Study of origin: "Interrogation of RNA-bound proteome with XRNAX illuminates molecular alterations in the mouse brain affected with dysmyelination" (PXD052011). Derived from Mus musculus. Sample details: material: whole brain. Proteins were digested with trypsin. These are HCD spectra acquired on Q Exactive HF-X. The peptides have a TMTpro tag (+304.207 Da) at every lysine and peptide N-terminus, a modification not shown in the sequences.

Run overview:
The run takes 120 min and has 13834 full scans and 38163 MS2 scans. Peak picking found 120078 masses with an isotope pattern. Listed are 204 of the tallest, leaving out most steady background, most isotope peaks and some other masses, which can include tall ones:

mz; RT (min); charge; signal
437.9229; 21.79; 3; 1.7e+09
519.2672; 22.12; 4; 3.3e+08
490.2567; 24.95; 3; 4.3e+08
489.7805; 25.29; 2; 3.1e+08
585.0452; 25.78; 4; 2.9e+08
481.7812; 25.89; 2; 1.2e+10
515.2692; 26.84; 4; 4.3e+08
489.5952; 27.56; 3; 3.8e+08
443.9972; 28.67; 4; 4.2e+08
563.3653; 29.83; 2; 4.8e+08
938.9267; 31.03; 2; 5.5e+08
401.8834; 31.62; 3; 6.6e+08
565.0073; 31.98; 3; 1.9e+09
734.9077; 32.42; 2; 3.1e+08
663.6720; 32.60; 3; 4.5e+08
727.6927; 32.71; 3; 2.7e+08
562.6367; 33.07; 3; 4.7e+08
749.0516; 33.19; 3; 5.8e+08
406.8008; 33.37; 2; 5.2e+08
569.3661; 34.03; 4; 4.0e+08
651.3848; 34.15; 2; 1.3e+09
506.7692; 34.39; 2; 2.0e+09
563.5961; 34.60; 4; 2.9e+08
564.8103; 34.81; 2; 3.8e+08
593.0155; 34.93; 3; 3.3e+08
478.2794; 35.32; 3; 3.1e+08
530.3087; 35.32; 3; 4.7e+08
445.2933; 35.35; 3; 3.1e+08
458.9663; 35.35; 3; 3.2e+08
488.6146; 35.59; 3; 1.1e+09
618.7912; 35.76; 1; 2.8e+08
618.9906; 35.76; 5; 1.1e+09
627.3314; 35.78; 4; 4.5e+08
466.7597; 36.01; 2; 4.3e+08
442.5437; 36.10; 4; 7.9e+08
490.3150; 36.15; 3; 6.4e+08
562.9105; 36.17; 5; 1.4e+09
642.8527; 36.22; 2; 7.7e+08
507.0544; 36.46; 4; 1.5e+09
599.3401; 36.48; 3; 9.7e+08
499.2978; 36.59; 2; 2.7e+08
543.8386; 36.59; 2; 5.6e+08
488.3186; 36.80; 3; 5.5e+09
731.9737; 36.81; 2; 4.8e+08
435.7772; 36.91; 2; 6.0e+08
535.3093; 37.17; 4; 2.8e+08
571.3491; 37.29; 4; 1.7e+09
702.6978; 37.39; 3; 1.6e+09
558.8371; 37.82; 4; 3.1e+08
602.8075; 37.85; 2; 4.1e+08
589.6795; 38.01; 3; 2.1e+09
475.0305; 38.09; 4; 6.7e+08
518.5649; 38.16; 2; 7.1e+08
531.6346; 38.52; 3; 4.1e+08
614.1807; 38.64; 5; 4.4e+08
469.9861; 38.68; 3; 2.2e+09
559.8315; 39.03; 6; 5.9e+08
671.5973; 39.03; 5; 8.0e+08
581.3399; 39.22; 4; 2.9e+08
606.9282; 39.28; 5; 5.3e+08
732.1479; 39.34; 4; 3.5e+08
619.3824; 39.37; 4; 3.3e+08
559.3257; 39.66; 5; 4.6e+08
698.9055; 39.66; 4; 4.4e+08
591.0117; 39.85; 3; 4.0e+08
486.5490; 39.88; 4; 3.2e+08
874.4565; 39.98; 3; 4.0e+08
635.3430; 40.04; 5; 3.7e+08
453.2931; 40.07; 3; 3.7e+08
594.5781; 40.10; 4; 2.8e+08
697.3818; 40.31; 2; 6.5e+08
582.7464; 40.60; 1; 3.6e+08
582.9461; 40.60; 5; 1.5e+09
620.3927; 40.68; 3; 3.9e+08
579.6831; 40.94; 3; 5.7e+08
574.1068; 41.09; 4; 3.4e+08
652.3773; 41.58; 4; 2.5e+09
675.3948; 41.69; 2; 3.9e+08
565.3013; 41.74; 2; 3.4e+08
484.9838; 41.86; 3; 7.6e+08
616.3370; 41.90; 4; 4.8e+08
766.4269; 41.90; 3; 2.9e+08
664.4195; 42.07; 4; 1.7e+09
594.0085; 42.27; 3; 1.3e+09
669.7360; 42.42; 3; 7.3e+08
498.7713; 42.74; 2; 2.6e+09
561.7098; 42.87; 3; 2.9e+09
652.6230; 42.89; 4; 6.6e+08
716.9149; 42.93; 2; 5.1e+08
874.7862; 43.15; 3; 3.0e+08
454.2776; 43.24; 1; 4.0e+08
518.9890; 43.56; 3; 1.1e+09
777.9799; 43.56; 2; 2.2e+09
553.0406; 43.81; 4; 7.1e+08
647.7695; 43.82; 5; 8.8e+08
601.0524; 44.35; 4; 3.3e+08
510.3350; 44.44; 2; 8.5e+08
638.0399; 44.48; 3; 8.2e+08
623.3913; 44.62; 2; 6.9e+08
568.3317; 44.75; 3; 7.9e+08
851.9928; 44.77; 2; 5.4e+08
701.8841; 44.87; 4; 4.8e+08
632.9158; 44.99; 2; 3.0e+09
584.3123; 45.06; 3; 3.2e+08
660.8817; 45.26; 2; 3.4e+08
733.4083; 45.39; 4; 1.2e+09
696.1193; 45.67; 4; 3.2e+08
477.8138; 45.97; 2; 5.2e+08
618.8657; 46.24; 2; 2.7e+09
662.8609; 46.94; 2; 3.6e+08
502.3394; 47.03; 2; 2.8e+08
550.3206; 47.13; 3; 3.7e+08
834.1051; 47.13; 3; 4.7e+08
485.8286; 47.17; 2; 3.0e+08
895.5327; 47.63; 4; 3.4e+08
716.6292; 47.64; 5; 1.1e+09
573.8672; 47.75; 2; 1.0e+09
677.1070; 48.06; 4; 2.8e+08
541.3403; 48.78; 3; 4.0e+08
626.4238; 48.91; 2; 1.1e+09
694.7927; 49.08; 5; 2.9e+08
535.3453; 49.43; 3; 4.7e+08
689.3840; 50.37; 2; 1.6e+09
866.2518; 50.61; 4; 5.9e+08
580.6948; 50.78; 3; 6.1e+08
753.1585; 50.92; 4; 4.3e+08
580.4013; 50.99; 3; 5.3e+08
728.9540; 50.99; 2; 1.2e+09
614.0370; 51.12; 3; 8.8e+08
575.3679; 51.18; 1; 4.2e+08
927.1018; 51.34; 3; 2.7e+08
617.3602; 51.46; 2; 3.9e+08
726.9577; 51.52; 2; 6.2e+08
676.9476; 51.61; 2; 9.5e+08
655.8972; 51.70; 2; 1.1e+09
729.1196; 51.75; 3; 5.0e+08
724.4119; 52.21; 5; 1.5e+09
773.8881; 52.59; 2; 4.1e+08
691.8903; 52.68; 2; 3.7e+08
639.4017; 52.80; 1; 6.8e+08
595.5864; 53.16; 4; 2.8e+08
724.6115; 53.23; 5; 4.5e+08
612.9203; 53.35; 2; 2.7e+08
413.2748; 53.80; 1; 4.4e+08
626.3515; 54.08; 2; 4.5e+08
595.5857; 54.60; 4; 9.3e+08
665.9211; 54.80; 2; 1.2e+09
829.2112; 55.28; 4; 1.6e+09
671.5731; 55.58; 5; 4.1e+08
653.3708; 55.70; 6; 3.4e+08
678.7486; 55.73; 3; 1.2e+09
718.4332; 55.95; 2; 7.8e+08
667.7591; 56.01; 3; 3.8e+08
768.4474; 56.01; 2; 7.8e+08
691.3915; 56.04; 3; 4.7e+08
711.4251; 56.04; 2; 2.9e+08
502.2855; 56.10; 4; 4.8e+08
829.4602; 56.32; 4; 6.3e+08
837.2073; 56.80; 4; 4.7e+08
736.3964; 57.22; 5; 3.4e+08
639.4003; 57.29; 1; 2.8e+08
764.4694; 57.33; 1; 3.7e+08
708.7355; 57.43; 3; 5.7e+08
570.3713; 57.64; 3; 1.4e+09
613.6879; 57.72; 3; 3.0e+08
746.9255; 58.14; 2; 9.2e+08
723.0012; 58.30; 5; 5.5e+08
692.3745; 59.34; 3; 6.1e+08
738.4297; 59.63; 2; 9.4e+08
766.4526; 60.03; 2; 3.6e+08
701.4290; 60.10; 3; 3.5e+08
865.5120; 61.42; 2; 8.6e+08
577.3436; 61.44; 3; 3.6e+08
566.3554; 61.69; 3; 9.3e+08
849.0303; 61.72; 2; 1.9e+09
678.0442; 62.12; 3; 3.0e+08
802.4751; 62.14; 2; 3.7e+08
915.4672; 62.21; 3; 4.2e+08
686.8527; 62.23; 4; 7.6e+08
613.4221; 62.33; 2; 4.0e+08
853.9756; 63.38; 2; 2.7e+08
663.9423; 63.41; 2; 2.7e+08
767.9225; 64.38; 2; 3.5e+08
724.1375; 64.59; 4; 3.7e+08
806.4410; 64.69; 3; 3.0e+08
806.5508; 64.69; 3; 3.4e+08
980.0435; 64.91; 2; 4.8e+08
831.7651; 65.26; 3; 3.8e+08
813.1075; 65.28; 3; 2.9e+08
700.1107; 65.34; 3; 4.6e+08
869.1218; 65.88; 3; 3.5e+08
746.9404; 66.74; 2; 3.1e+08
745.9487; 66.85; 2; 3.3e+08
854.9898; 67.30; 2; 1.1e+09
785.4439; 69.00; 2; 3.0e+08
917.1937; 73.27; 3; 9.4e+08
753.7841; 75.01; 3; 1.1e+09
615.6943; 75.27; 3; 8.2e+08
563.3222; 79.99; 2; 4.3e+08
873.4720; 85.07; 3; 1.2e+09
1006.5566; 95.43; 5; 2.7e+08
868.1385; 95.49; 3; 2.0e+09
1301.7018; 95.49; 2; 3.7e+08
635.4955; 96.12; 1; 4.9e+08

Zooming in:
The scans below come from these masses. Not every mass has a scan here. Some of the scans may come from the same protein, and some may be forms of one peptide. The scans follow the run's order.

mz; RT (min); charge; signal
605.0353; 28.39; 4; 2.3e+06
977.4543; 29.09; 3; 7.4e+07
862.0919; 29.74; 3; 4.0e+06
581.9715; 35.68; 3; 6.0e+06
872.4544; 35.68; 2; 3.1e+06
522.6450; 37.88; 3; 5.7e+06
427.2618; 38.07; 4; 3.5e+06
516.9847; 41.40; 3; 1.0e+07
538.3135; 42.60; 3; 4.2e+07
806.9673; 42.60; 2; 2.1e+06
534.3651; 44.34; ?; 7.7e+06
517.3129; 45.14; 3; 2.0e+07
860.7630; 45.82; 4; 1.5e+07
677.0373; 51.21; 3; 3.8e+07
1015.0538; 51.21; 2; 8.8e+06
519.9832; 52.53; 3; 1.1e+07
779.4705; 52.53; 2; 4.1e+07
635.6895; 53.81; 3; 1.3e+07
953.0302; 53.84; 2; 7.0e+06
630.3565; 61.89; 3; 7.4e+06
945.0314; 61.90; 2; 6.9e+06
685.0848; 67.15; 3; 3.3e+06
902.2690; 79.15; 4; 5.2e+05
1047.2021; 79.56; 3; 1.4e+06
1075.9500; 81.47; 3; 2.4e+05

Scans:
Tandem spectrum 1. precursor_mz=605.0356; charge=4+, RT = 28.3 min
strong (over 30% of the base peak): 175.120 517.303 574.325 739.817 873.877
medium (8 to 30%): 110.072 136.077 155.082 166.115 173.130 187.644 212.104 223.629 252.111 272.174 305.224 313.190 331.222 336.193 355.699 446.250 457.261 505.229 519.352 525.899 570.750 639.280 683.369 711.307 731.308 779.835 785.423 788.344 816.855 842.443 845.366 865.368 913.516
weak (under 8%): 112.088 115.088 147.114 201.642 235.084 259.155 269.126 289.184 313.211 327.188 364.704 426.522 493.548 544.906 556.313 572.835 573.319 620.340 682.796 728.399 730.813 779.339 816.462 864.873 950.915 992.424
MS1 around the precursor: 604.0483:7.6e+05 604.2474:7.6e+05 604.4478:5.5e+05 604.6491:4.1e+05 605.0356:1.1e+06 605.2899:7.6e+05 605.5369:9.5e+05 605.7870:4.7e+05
What it could be: {"PDGPGGGPGGSHMGGNYGDDRR": "99%"}
Fragment ions: 110.072: imm(H), 112.088: imm(R-NH3), 136.077: imm(Y), 155.082: internal GP, 166.115: y2²⁺, 175.120: y1, 212.104: internal GPG, 223.629: y3²⁺, 269.126: internal GPGG, 313.211: y2-H2O, 331.222: y2, 426.522: y11³⁺, 446.250: y3, 493.548: y14³⁺, 505.229: y9²⁺, 525.899: y15³⁺, 544.906: y16³⁺, 556.313: b3-H2O, 570.750: y10²⁺, 574.325: b3, 639.280: y11²⁺, 682.796: y12²⁺, 711.307: y13²⁺, 728.399: b5, 730.813: y14-H2O²⁺, 731.308: y14-NH3²⁺, 739.817: y14²⁺, 779.339: y15-H2O²⁺, 779.835: y15-NH3²⁺, 785.423: b6, 788.344: y15²⁺, 816.855: y16²⁺, 842.443: b7, 845.366: y17²⁺, 864.873: y18-H2O²⁺, 865.368: y18-NH3²⁺, 873.877: y18²⁺, 950.915: y20²⁺, 992.424: y9-NH3

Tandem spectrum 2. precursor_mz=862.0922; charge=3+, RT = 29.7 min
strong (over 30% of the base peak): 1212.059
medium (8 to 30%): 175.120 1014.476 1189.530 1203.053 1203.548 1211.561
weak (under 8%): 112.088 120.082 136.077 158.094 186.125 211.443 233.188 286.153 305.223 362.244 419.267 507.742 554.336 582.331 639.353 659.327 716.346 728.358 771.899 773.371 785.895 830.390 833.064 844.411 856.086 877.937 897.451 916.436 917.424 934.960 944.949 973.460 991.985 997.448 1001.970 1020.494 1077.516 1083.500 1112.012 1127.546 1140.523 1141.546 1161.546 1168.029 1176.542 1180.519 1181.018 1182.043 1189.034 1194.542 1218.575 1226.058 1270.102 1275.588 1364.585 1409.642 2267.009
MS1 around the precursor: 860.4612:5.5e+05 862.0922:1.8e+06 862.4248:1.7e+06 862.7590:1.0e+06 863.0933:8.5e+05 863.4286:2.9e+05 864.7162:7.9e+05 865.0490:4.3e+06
What it could be: {"GGYGGGGSGGGGR(me2)GGFPSGGGGGGGQQR": "85%"}
Fragment ions: 112.088: imm(R-NH3), 120.082: imm(F), 136.077: imm(Y), 158.094: y1-NH3, 175.120: y1, 286.153: y2-NH3, 362.244: b1, 419.267: b2, 507.742: y12²⁺, 554.336: a3, 582.331: b3, 639.353: b4, 659.327: y7, 716.346: y8, 773.371: y9, 785.895: b16²⁺, 830.390: y10, 844.411: y20²⁺, 856.086: precursor-H2O³⁺, 877.937: b18²⁺, 897.451: b8, 916.436: y22²⁺, 917.424: y11, 934.960: b20²⁺, 944.949: y23²⁺, 973.460: y24²⁺, 991.985: b22²⁺, 997.448: y12-NH3, 1001.970: y25²⁺, 1014.476: y12, 1020.494: b23²⁺, 1077.516: b25²⁺, 1083.500: y26²⁺, 1112.012: y27²⁺, 1141.546: b26²⁺, 1161.546: y13, 1218.575: y14, 1275.588: y15

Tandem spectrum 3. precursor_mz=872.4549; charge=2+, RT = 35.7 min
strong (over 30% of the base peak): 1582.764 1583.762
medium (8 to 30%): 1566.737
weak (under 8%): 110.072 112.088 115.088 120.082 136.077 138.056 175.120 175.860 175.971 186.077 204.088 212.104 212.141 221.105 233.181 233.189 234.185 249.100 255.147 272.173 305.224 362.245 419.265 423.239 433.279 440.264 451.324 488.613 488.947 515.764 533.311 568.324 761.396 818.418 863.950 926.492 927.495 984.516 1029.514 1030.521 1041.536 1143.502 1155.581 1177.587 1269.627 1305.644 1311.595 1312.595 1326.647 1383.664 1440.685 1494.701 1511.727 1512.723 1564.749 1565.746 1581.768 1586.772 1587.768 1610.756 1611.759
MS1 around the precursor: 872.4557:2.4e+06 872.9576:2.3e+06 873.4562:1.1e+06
What it could be: {"GGGGGGGGGPGGFQPAPR": "90%"}
Fragment ions: 112.088: imm(R-NH3), 120.082: imm(F), 175.120: y1, 255.147: y2-NH3, 272.173: y2, 362.245: b1, 419.265: b2, 423.239: y4-NH3, 440.264: y4, 533.311: b4, 568.324: y5, 761.396: b8, 818.418: b9, 863.950: precursor-NH3²⁺, 926.492: y9, 927.495: y9 13C, 1029.514: b12, 1030.521: b12 13C, 1383.664: b15-H2O

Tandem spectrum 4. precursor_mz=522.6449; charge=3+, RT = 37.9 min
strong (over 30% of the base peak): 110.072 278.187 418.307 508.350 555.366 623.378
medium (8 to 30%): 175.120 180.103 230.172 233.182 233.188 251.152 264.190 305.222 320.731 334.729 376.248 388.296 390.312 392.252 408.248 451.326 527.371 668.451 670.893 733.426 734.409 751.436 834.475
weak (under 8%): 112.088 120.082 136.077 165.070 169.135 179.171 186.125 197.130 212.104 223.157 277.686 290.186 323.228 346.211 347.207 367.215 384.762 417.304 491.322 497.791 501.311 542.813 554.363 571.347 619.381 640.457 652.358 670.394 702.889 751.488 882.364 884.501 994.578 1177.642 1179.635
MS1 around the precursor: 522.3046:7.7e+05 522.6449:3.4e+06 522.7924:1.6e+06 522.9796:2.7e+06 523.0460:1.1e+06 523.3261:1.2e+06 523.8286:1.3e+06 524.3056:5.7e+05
What it could be: {"IHLM(ox)QN(deam)GK": "99%"}
Fragment ions: 110.072: imm(H), 223.157: internal HL-CO, 251.152: internal HL, 278.187: b2²⁺, 334.729: b3²⁺, 390.312: a1, 408.248: b4²⁺, 418.307: b1, 451.326: y1, 491.322: y2-NH3, 501.311: precursor-CH4SO³⁺, 508.350: y2, 527.371: a2, 555.366: b2, 623.378: y3, 640.457: a3, 668.451: b3, 733.426: y4-H2O, 734.409: y4-NH3, 751.436: y4, 751.488: b4-CH4SO, 834.475: y5-CH4SO, 994.578: b6-CH4SO

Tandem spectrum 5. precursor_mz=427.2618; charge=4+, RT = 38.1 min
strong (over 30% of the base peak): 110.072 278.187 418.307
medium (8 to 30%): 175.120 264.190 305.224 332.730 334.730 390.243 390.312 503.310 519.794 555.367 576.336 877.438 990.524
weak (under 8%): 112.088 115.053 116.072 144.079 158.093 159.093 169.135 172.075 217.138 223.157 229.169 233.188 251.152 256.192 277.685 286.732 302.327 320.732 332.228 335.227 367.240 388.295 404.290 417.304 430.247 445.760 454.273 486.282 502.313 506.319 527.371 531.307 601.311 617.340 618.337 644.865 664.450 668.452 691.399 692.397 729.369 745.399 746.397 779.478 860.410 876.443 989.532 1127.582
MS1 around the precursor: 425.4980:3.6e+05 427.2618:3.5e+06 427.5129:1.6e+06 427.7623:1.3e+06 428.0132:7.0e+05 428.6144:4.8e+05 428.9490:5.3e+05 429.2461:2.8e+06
Against scan 4, the neutral mass is about 140.11 Da heavier. Recurring here: that scan's b1, b2, b2²⁺, b3 and b3²⁺.
What it could be: {"IHLMQN(deam)GKR": "99%"}
Fragment ions: 110.072: imm(H), 112.088: imm(R-NH3), 158.093: y1-NH3, 175.120: y1, 223.157: internal HL-CO, 251.152: internal HL, 278.187: b2²⁺, 332.730: y3²⁺, 334.730: b3²⁺, 390.243: y4²⁺, 390.312: a1, 418.307: b1, 430.247: y8³⁺, 445.760: y5-NH3²⁺, 454.273: y5²⁺, 519.794: y6²⁺, 527.371: a2, 555.367: b2, 576.336: y7²⁺, 644.865: y8²⁺, 664.450: y3, 668.452: b3, 779.478: y4

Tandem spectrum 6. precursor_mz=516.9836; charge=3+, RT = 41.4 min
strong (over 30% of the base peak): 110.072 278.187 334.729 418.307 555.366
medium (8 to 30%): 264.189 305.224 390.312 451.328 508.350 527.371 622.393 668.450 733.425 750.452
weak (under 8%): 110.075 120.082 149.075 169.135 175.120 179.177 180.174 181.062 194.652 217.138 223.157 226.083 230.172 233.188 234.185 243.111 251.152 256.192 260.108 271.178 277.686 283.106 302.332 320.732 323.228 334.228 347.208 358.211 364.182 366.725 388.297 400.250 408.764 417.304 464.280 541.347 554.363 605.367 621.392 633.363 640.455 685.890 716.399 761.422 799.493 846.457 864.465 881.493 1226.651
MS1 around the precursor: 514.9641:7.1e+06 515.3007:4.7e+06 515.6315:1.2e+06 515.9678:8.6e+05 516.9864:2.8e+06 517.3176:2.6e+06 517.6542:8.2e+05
Relative to scan 4, this peptide measures about 16.98 Da lighter. Shared peaks include scan 4's b1, b2, b2²⁺, b3, b3²⁺, y1 and y2.
What it could be: {"IHLMQNGK": "99%"}
Fragment ions: 110.072: imm(H), 223.157: internal HL-CO, 243.111: internal QN, 251.152: internal HL, 260.108: internal MQ, 278.187: b2²⁺, 334.729: b3²⁺, 390.312: a1, 400.250: b4²⁺, 418.307: b1, 451.328: y1, 464.280: b5²⁺, 508.350: y2, 527.371: a2, 555.366: b2, 605.367: y3-NH3, 622.393: y3, 640.455: a3, 668.450: b3, 733.425: y4-NH3, 750.452: y4, 799.493: b4, 864.465: y5-NH3, 881.493: y5

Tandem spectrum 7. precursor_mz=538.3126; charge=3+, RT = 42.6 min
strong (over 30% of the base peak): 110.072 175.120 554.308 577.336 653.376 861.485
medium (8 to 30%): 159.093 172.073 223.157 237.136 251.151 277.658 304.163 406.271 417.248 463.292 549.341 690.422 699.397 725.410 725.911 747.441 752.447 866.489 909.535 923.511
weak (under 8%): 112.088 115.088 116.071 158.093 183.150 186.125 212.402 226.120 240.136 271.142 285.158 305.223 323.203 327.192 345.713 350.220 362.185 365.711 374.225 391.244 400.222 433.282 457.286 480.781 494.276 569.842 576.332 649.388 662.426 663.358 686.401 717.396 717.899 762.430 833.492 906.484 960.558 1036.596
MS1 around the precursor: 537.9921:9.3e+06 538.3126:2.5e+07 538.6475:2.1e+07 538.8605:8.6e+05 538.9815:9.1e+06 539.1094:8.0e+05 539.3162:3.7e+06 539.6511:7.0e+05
What it could be: {"TGNLGNVVHIER": "99%"}
Fragment ions: 110.072: imm(H), 112.088: imm(R-NH3), 158.093: y1-NH3, 172.073: internal GN, 175.120: y1, 223.157: internal HI-CO, 237.136: internal VH, 251.151: internal HI, 271.142: internal GNV, 277.658: y4²⁺, 285.158: internal GNL, 304.163: y2, 327.192: y5²⁺, 350.220: internal VHI, 400.222: y3-NH3, 417.248: y3, 554.308: y4, 577.336: b3, 653.376: y5, 747.441: b5, 752.447: y6, 861.485: b6, 866.489: y7, 906.484: y8-NH3, 923.511: y8, 960.558: b7, 1036.596: y9

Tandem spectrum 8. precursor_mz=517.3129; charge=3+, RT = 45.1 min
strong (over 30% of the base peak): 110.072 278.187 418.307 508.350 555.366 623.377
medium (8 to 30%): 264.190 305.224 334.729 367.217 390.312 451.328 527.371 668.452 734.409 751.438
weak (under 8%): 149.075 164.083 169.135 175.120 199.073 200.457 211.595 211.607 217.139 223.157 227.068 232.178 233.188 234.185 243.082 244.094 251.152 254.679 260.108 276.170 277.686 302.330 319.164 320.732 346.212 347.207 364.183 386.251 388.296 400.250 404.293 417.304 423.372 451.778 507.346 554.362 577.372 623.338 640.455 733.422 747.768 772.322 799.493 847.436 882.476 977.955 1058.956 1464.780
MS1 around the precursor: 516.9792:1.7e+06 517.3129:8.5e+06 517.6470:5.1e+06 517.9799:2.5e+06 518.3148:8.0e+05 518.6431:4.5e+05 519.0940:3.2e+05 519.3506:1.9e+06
Compared with scan 6, the neutral mass is about 0.99 Da heavier. The peaks in common include that scan's b2, b2²⁺, b3, b3²⁺, b4, b4²⁺, y1 and y2. Moved by the same mass: that scan's y3 to 623.377, y4 to 751.438, y5 to 882.476.
What it could be: {"IHLMQN(deam)GK": "99%"}
Fragment ions: 110.072: imm(H), 223.157: internal HL-CO, 244.094: internal QN(deam), 251.152: internal HL, 254.679: y2²⁺, 260.108: internal MQ, 278.187: b2²⁺, 334.729: b3²⁺, 390.312: a1, 400.250: b4²⁺, 418.307: b1, 451.328: y1, 508.350: y2, 527.371: a2, 555.366: b2, 623.377: y3, 640.455: a3, 668.452: b3, 734.409: y4-NH3, 751.438: y4, 799.493: b4, 882.476: y5

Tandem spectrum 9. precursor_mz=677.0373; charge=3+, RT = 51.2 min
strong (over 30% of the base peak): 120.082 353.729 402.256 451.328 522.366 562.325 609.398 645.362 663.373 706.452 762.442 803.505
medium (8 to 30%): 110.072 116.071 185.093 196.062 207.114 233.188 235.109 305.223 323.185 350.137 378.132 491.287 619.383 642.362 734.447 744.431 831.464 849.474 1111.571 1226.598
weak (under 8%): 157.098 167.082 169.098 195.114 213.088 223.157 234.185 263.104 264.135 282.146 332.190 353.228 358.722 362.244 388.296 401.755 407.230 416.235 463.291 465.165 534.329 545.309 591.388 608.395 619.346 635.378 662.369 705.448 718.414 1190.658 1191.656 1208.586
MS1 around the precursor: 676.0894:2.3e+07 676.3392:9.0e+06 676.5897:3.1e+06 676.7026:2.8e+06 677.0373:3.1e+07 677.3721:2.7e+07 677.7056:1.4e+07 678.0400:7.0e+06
What it could be: {"GEATVSFDDPPSAK": "99%"}
Fragment ions: 120.082: imm(F), 157.098: internal PS-CO, 167.082: internal PS-H2O, 185.093: internal PS, 195.114: internal PP, 207.114: internal SF-CO, 213.088: internal DP, 235.109: internal SF, 263.104: internal FD, 264.135: internal PPS-H2O, 282.146: internal PPS, 350.137: internal SFD, 353.729: y4²⁺, 362.244: b1, 378.132: internal FDD, 402.256: y5²⁺, 451.328: y1, 463.291: a2, 465.165: internal SFDD, 491.287: b2, 522.366: y2, 534.329: a3, 562.325: b3, 591.388: y3-H2O, 609.398: y3, 635.378: a4, 645.362: b4-H2O, 663.373: b4, 706.452: y4, 734.447: a5, 744.431: b5-H2O, 762.442: b5, 803.505: y5, 831.464: b6-H2O, 849.474: b6, 1111.571: b8, 1208.586: b9-H2O, 1226.598: b9

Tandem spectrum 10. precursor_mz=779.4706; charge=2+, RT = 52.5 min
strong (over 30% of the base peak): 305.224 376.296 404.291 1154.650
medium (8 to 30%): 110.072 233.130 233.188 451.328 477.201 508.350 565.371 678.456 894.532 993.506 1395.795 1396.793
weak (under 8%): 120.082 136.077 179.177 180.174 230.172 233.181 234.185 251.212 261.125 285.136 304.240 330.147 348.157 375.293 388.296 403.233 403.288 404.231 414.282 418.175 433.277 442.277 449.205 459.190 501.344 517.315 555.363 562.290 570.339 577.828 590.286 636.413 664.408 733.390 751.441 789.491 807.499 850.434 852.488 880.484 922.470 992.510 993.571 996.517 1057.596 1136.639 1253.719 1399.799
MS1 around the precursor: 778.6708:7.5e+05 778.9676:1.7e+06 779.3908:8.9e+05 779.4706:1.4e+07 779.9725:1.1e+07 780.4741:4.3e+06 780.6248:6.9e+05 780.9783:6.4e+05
What it could be: {"VPYSELGGK": "99%"}
Fragment ions: 136.077: imm(Y), 330.147: internal PYS-H2O, 348.157: internal PYS, 376.296: a1, 404.291: b1, 451.328: y1, 477.201: internal PYSE, 501.344: b2, 508.350: y2, 565.371: y3, 577.828: y8²⁺, 590.286: internal PYSEL, 636.413: a3, 664.408: b3, 678.456: y4, 751.441: b4, 789.491: y5-H2O, 807.499: y5, 852.488: a5, 880.484: b5, 894.532: y6, 993.571: b6, 1057.596: y7, 1136.639: y8-H2O, 1154.650: y8

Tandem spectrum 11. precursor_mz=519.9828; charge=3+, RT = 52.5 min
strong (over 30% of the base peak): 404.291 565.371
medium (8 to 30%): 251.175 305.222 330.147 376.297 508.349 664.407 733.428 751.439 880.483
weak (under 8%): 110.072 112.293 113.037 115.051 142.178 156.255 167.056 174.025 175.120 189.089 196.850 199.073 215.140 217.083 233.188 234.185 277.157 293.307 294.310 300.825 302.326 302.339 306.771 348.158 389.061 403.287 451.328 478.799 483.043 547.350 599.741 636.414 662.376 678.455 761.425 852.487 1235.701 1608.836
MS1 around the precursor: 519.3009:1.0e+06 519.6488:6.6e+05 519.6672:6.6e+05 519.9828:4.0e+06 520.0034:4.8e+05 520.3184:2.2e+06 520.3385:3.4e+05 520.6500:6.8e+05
Same neutral mass as scan 10, at another charge and at about the same time. The peaks in common include scan 10's b1, b3, b4, b5, y1, y2, y3 and y4.
What it could be: {"VPYSELGGK": "99%"}
Fragment ions: 330.147: internal PYS-H2O, 348.158: internal PYS, 376.297: a1, 404.291: b1, 451.328: y1, 508.349: y2, 565.371: y3, 636.414: a3, 664.407: b3, 678.455: y4, 733.428: b4-H2O, 751.439: b4, 852.487: a5, 880.483: b5

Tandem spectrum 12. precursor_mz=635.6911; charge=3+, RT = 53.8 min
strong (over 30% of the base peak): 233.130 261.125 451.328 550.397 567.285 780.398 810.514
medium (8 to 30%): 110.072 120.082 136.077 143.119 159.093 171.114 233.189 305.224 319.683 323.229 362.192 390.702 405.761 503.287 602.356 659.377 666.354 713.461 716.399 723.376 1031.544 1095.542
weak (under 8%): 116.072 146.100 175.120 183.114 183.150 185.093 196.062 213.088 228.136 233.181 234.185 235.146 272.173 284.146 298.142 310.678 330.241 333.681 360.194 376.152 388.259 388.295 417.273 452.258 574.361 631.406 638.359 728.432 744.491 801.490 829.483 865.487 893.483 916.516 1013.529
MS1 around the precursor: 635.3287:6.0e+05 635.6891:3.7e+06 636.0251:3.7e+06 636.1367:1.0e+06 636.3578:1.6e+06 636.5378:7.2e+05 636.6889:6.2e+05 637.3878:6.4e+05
What it could be: {"M(ox)DVGGLSDPYVK": "99%"}
Fragment ions: 136.077: imm(Y), 143.119: internal GL-CO, 171.114: internal GL, 185.093: internal DP-CO, 213.088: internal DP, 228.136: internal GGL, 233.130: internal PY-CO, 261.125: internal PY, 360.194: internal PYV, 376.152: internal DPY, 405.761: y4²⁺, 451.328: y1, 452.258: b1, 503.287: b2-CH4SO, 550.397: y2, 567.285: b2, 602.356: b3-CH4SO, 638.359: a3, 659.377: b4-CH4SO, 666.354: b3, 713.461: y3, 716.399: b5-CH4SO, 723.376: b4, 780.398: b5, 810.514: y4, 829.483: b6-CH4SO, 865.487: a6, 893.483: b6, 916.516: b7-CH4SO, 1031.544: b8-CH4SO, 1095.542: b8

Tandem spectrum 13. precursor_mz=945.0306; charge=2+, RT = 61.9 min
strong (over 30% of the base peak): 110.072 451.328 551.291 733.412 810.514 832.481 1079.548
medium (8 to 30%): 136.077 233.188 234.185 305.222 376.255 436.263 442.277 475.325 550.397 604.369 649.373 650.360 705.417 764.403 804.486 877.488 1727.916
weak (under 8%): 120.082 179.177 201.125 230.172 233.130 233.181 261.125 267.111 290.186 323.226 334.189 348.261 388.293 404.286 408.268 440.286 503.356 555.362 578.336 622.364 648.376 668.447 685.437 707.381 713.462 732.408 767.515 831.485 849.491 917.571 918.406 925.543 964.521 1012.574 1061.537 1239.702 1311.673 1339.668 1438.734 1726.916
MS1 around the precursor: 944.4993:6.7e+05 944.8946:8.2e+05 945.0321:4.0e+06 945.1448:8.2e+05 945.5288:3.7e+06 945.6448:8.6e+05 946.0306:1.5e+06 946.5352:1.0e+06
Relative to scan 12, this peptide measures about 16.00 Da lighter. Recurring here: that scan's y1, y2, y3 and y4. Moved by the same mass: scan 12's b1 to 436.263, b2 to 551.291, b3 to 650.360, b4 to 707.381, b5 to 764.403.
What it could be: {"MDVGGLSDPYVK": "99%"}
Fragment ions: 136.077: imm(Y), 408.268: a1, 436.263: b1, 451.328: y1, 550.397: y2, 551.291: b2, 622.364: a3, 650.360: b3, 707.381: b4, 713.462: y3, 764.403: b5, 810.514: y4, 849.491: a6, 877.488: b6, 925.543: y5, 964.521: b7, 1012.574: y6, 1061.537: b8-H2O, 1079.548: b8, 1239.702: y9, 1311.673: a10, 1339.668: b10, 1438.734: b11

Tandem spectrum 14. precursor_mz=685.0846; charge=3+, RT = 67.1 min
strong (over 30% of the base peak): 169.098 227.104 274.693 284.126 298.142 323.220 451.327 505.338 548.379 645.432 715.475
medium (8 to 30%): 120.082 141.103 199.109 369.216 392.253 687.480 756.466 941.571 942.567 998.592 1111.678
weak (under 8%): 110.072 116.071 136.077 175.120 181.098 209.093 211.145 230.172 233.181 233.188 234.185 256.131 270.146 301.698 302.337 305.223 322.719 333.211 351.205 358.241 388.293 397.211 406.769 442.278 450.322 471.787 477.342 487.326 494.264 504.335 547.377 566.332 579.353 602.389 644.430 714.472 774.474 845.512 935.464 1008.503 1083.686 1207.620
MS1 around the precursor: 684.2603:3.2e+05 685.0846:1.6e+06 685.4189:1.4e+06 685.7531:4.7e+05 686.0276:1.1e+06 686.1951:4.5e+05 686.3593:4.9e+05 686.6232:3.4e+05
What it could be: {"SLPLPEGLPAEPPK": "99%"}
Fragment ions: 141.103: internal PA-CO, 169.098: internal PA, 199.109: internal PE-CO, 209.093: internal PE-H2O, 211.145: internal LP, 227.104: internal PE, 274.693: y2²⁺, 284.126: internal PEG, 298.142: internal PAE, 323.220: y3²⁺, 392.253: b1, 397.211: internal LPEG, 451.327: y1, 471.787: y6²⁺, 477.342: a2, 487.326: b2-H2O, 494.264: internal PLPEG, 505.338: b2, 548.379: y2, 602.389: b3, 645.432: y3, 687.480: a4, 715.475: b4, 756.466: y4-H2O, 774.474: y4, 845.512: y5, 941.571: b6, 942.567: y6, 998.592: b7, 1083.686: a8, 1111.678: b8

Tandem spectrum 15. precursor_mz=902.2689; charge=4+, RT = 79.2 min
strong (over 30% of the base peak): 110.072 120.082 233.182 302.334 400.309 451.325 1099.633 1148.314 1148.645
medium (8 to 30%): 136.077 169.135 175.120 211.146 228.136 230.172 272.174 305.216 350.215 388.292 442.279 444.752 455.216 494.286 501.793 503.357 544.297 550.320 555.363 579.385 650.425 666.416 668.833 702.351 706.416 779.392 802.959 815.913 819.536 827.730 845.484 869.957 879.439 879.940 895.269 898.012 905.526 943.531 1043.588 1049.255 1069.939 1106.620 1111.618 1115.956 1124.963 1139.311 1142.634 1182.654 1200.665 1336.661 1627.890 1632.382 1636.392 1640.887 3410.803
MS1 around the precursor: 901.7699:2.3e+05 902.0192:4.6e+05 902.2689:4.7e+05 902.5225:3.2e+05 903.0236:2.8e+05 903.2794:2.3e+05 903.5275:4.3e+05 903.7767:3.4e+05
What it could be: {"HGLSSVDSLPLDELPSTVQLLPPPTPVPAPAR at M+1": "85%"}
Fragment ions: 110.072: imm(H), 175.120: y1, 305.216: whole tag, 350.215: b4²⁺, 442.279: b1, 444.752: y9-NH3²⁺, 455.216: internal PLDE, 501.793: y10²⁺, 544.297: b8²⁺, 550.320: y11²⁺, 905.526: y9, 1099.633: y11, 1182.654: b9-H2O, 1200.665: b9

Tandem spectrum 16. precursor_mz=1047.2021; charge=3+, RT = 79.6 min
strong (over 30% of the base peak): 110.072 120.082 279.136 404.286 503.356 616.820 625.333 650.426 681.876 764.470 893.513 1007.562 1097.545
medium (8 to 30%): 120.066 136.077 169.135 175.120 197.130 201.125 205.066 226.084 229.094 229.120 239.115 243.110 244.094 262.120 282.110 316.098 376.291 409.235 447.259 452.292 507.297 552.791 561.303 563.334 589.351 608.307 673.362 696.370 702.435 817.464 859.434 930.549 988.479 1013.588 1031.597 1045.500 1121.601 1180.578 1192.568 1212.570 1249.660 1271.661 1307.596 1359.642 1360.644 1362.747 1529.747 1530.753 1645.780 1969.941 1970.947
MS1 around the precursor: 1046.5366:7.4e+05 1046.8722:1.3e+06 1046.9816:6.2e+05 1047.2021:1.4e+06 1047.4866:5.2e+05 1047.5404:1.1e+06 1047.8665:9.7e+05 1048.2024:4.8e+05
What it could be: {"FHLDLTHPVEDGIFDSGNFEQFLR at M+2": "99%"}
Fragment ions: 110.072: imm(H), 120.082: imm(F), 175.120: y1, 409.235: b4²⁺, 452.292: b1, 507.297: b6-H2O²⁺, 563.334: y4, 589.351: b2, 702.435: b3, 817.464: b4, 930.549: b5, 1013.588: b6-H2O, 1031.597: b6, 1045.500: y18-NH3²⁺, 1097.545: y9, 1212.570: y10, 1359.642: y11, 1360.644: y11 13C, 1529.747: y13, 1530.753: y13 13C, 1969.941: y17, 1970.947: y17 13C

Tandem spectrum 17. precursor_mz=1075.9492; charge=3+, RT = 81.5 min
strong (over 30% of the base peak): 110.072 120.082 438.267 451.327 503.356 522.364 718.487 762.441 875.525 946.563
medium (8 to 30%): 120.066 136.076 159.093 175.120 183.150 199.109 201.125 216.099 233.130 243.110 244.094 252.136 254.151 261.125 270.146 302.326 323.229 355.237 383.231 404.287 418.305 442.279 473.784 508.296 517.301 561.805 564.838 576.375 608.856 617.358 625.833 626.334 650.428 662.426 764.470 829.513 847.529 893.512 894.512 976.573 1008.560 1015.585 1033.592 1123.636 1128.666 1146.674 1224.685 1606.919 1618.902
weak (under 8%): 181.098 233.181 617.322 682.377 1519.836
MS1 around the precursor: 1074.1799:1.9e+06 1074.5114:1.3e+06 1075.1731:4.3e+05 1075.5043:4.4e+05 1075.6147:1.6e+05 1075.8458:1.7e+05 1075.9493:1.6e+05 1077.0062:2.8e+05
What it could be: {"LSAGELASLSASQVPTALTFEEPVAK at M+1": "99%"}
Fragment ions: 120.082: imm(F), 181.098: internal PT-H2O, 199.109: internal PT, 201.125: internal SL, 216.099: internal SQ, 252.136: internal PTA-H2O, 270.146: internal PTA, 383.231: internal PTAL, 418.305: b1, 451.327: y1, 522.364: y2, 576.375: b3, 718.487: y4, 762.441: b5, 829.513: y5-H2O, 847.529: y5, 875.525: b6, 946.563: b7, 976.573: y6, 1015.585: b8-H2O, 1033.592: b8, 1123.636: y7, 1128.666: b9-H2O, 1146.674: b9, 1224.685: y8, 1519.836: b13, 1606.919: y12, 1618.902: b14

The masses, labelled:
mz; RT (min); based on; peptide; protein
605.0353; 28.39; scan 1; PDGPGGGPGGSHMGGNYGDDRR; Fus
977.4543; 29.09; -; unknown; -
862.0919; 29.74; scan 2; GGYGGGGSGGGGR(me2)GGFPSGGGGGGGQQR; Fus
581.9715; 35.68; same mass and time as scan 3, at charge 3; GGGGGGGGGPGGFQPAPR; Purb
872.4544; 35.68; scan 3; GGGGGGGGGPGGFQPAPR; Purb
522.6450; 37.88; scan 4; IHLM(ox)QN(deam)GK; Syt1 (or a close relative)
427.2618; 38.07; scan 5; IHLMQN(deam)GKR; Syt1 (or a close relative)
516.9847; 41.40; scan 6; IHLMQNGK; Syt1 (or a close relative)
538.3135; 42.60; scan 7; TGNLGNVVHIER; Rpl22l1
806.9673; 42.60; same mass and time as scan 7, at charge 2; TGNLGNVVHIER; Rpl22l1
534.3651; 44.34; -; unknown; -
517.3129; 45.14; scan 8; IHLMQN(deam)GK; Syt1 (or a close relative)
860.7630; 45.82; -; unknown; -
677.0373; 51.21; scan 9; GEATVSFDDPPSAK; Fus
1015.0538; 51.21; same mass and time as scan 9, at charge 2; GEATVSFDDPPSAK; Fus
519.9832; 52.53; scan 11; VPYSELGGK; Syt1
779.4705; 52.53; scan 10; VPYSELGGK; Syt1
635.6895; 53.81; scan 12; M(ox)DVGGLSDPYVK; Syt1 (or a close relative)
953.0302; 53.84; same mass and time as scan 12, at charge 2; M(ox)DVGGLSDPYVK; Syt1 (or a close relative)
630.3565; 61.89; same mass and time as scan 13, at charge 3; MDVGGLSDPYVK; Syt1 (or a close relative)
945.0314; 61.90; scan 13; MDVGGLSDPYVK; Syt1 (or a close relative)
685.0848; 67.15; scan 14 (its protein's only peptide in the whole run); SLPLPEGLPAEPPK; Prrt3 (rests on one peptide)
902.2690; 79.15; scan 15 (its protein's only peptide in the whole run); HGLSSVDSLPLDELPSTVQLLPPPTPVPAPAR at M+1; Prrt3 (rests on one peptide)
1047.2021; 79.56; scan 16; FHLDLTHPVEDGIFDSGNFEQFLR at M+2; Rpl22l1
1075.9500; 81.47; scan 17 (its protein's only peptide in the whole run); LSAGELASLSASQVPTALTFEEPVAK at M+1; Map4 (rests on one peptide)

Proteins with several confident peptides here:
- Scans 1, 2 and 9: 3 peptides of RNA-binding protein FUS (Fus, P56959). These scans cover residues 328-341, 388-415 and 445-466 of its 518 residues.
- Scans 4, 5, 6, 8, 10, 11, 12 and 13: 4 peptides of Synaptotagmin-1 (Syt1, P46096). These scans cover residues 214-222 and 302-322 of its 421 residues. 3 of the peptides could also come from a close relative.
- Scans 7 and 16: 2 peptides of Ribosomal protein eL22-like 1 (Rpl22l1, Q9D7S7). These scans cover residues 16-39 and 48-59 of its 122 residues.
- Scans 14 and 15: 2 peptides of Proline-rich transmembrane protein 3 (Prrt3, Q6PE13). These scans cover residues 269-282 and 913-944 of its 971 residues.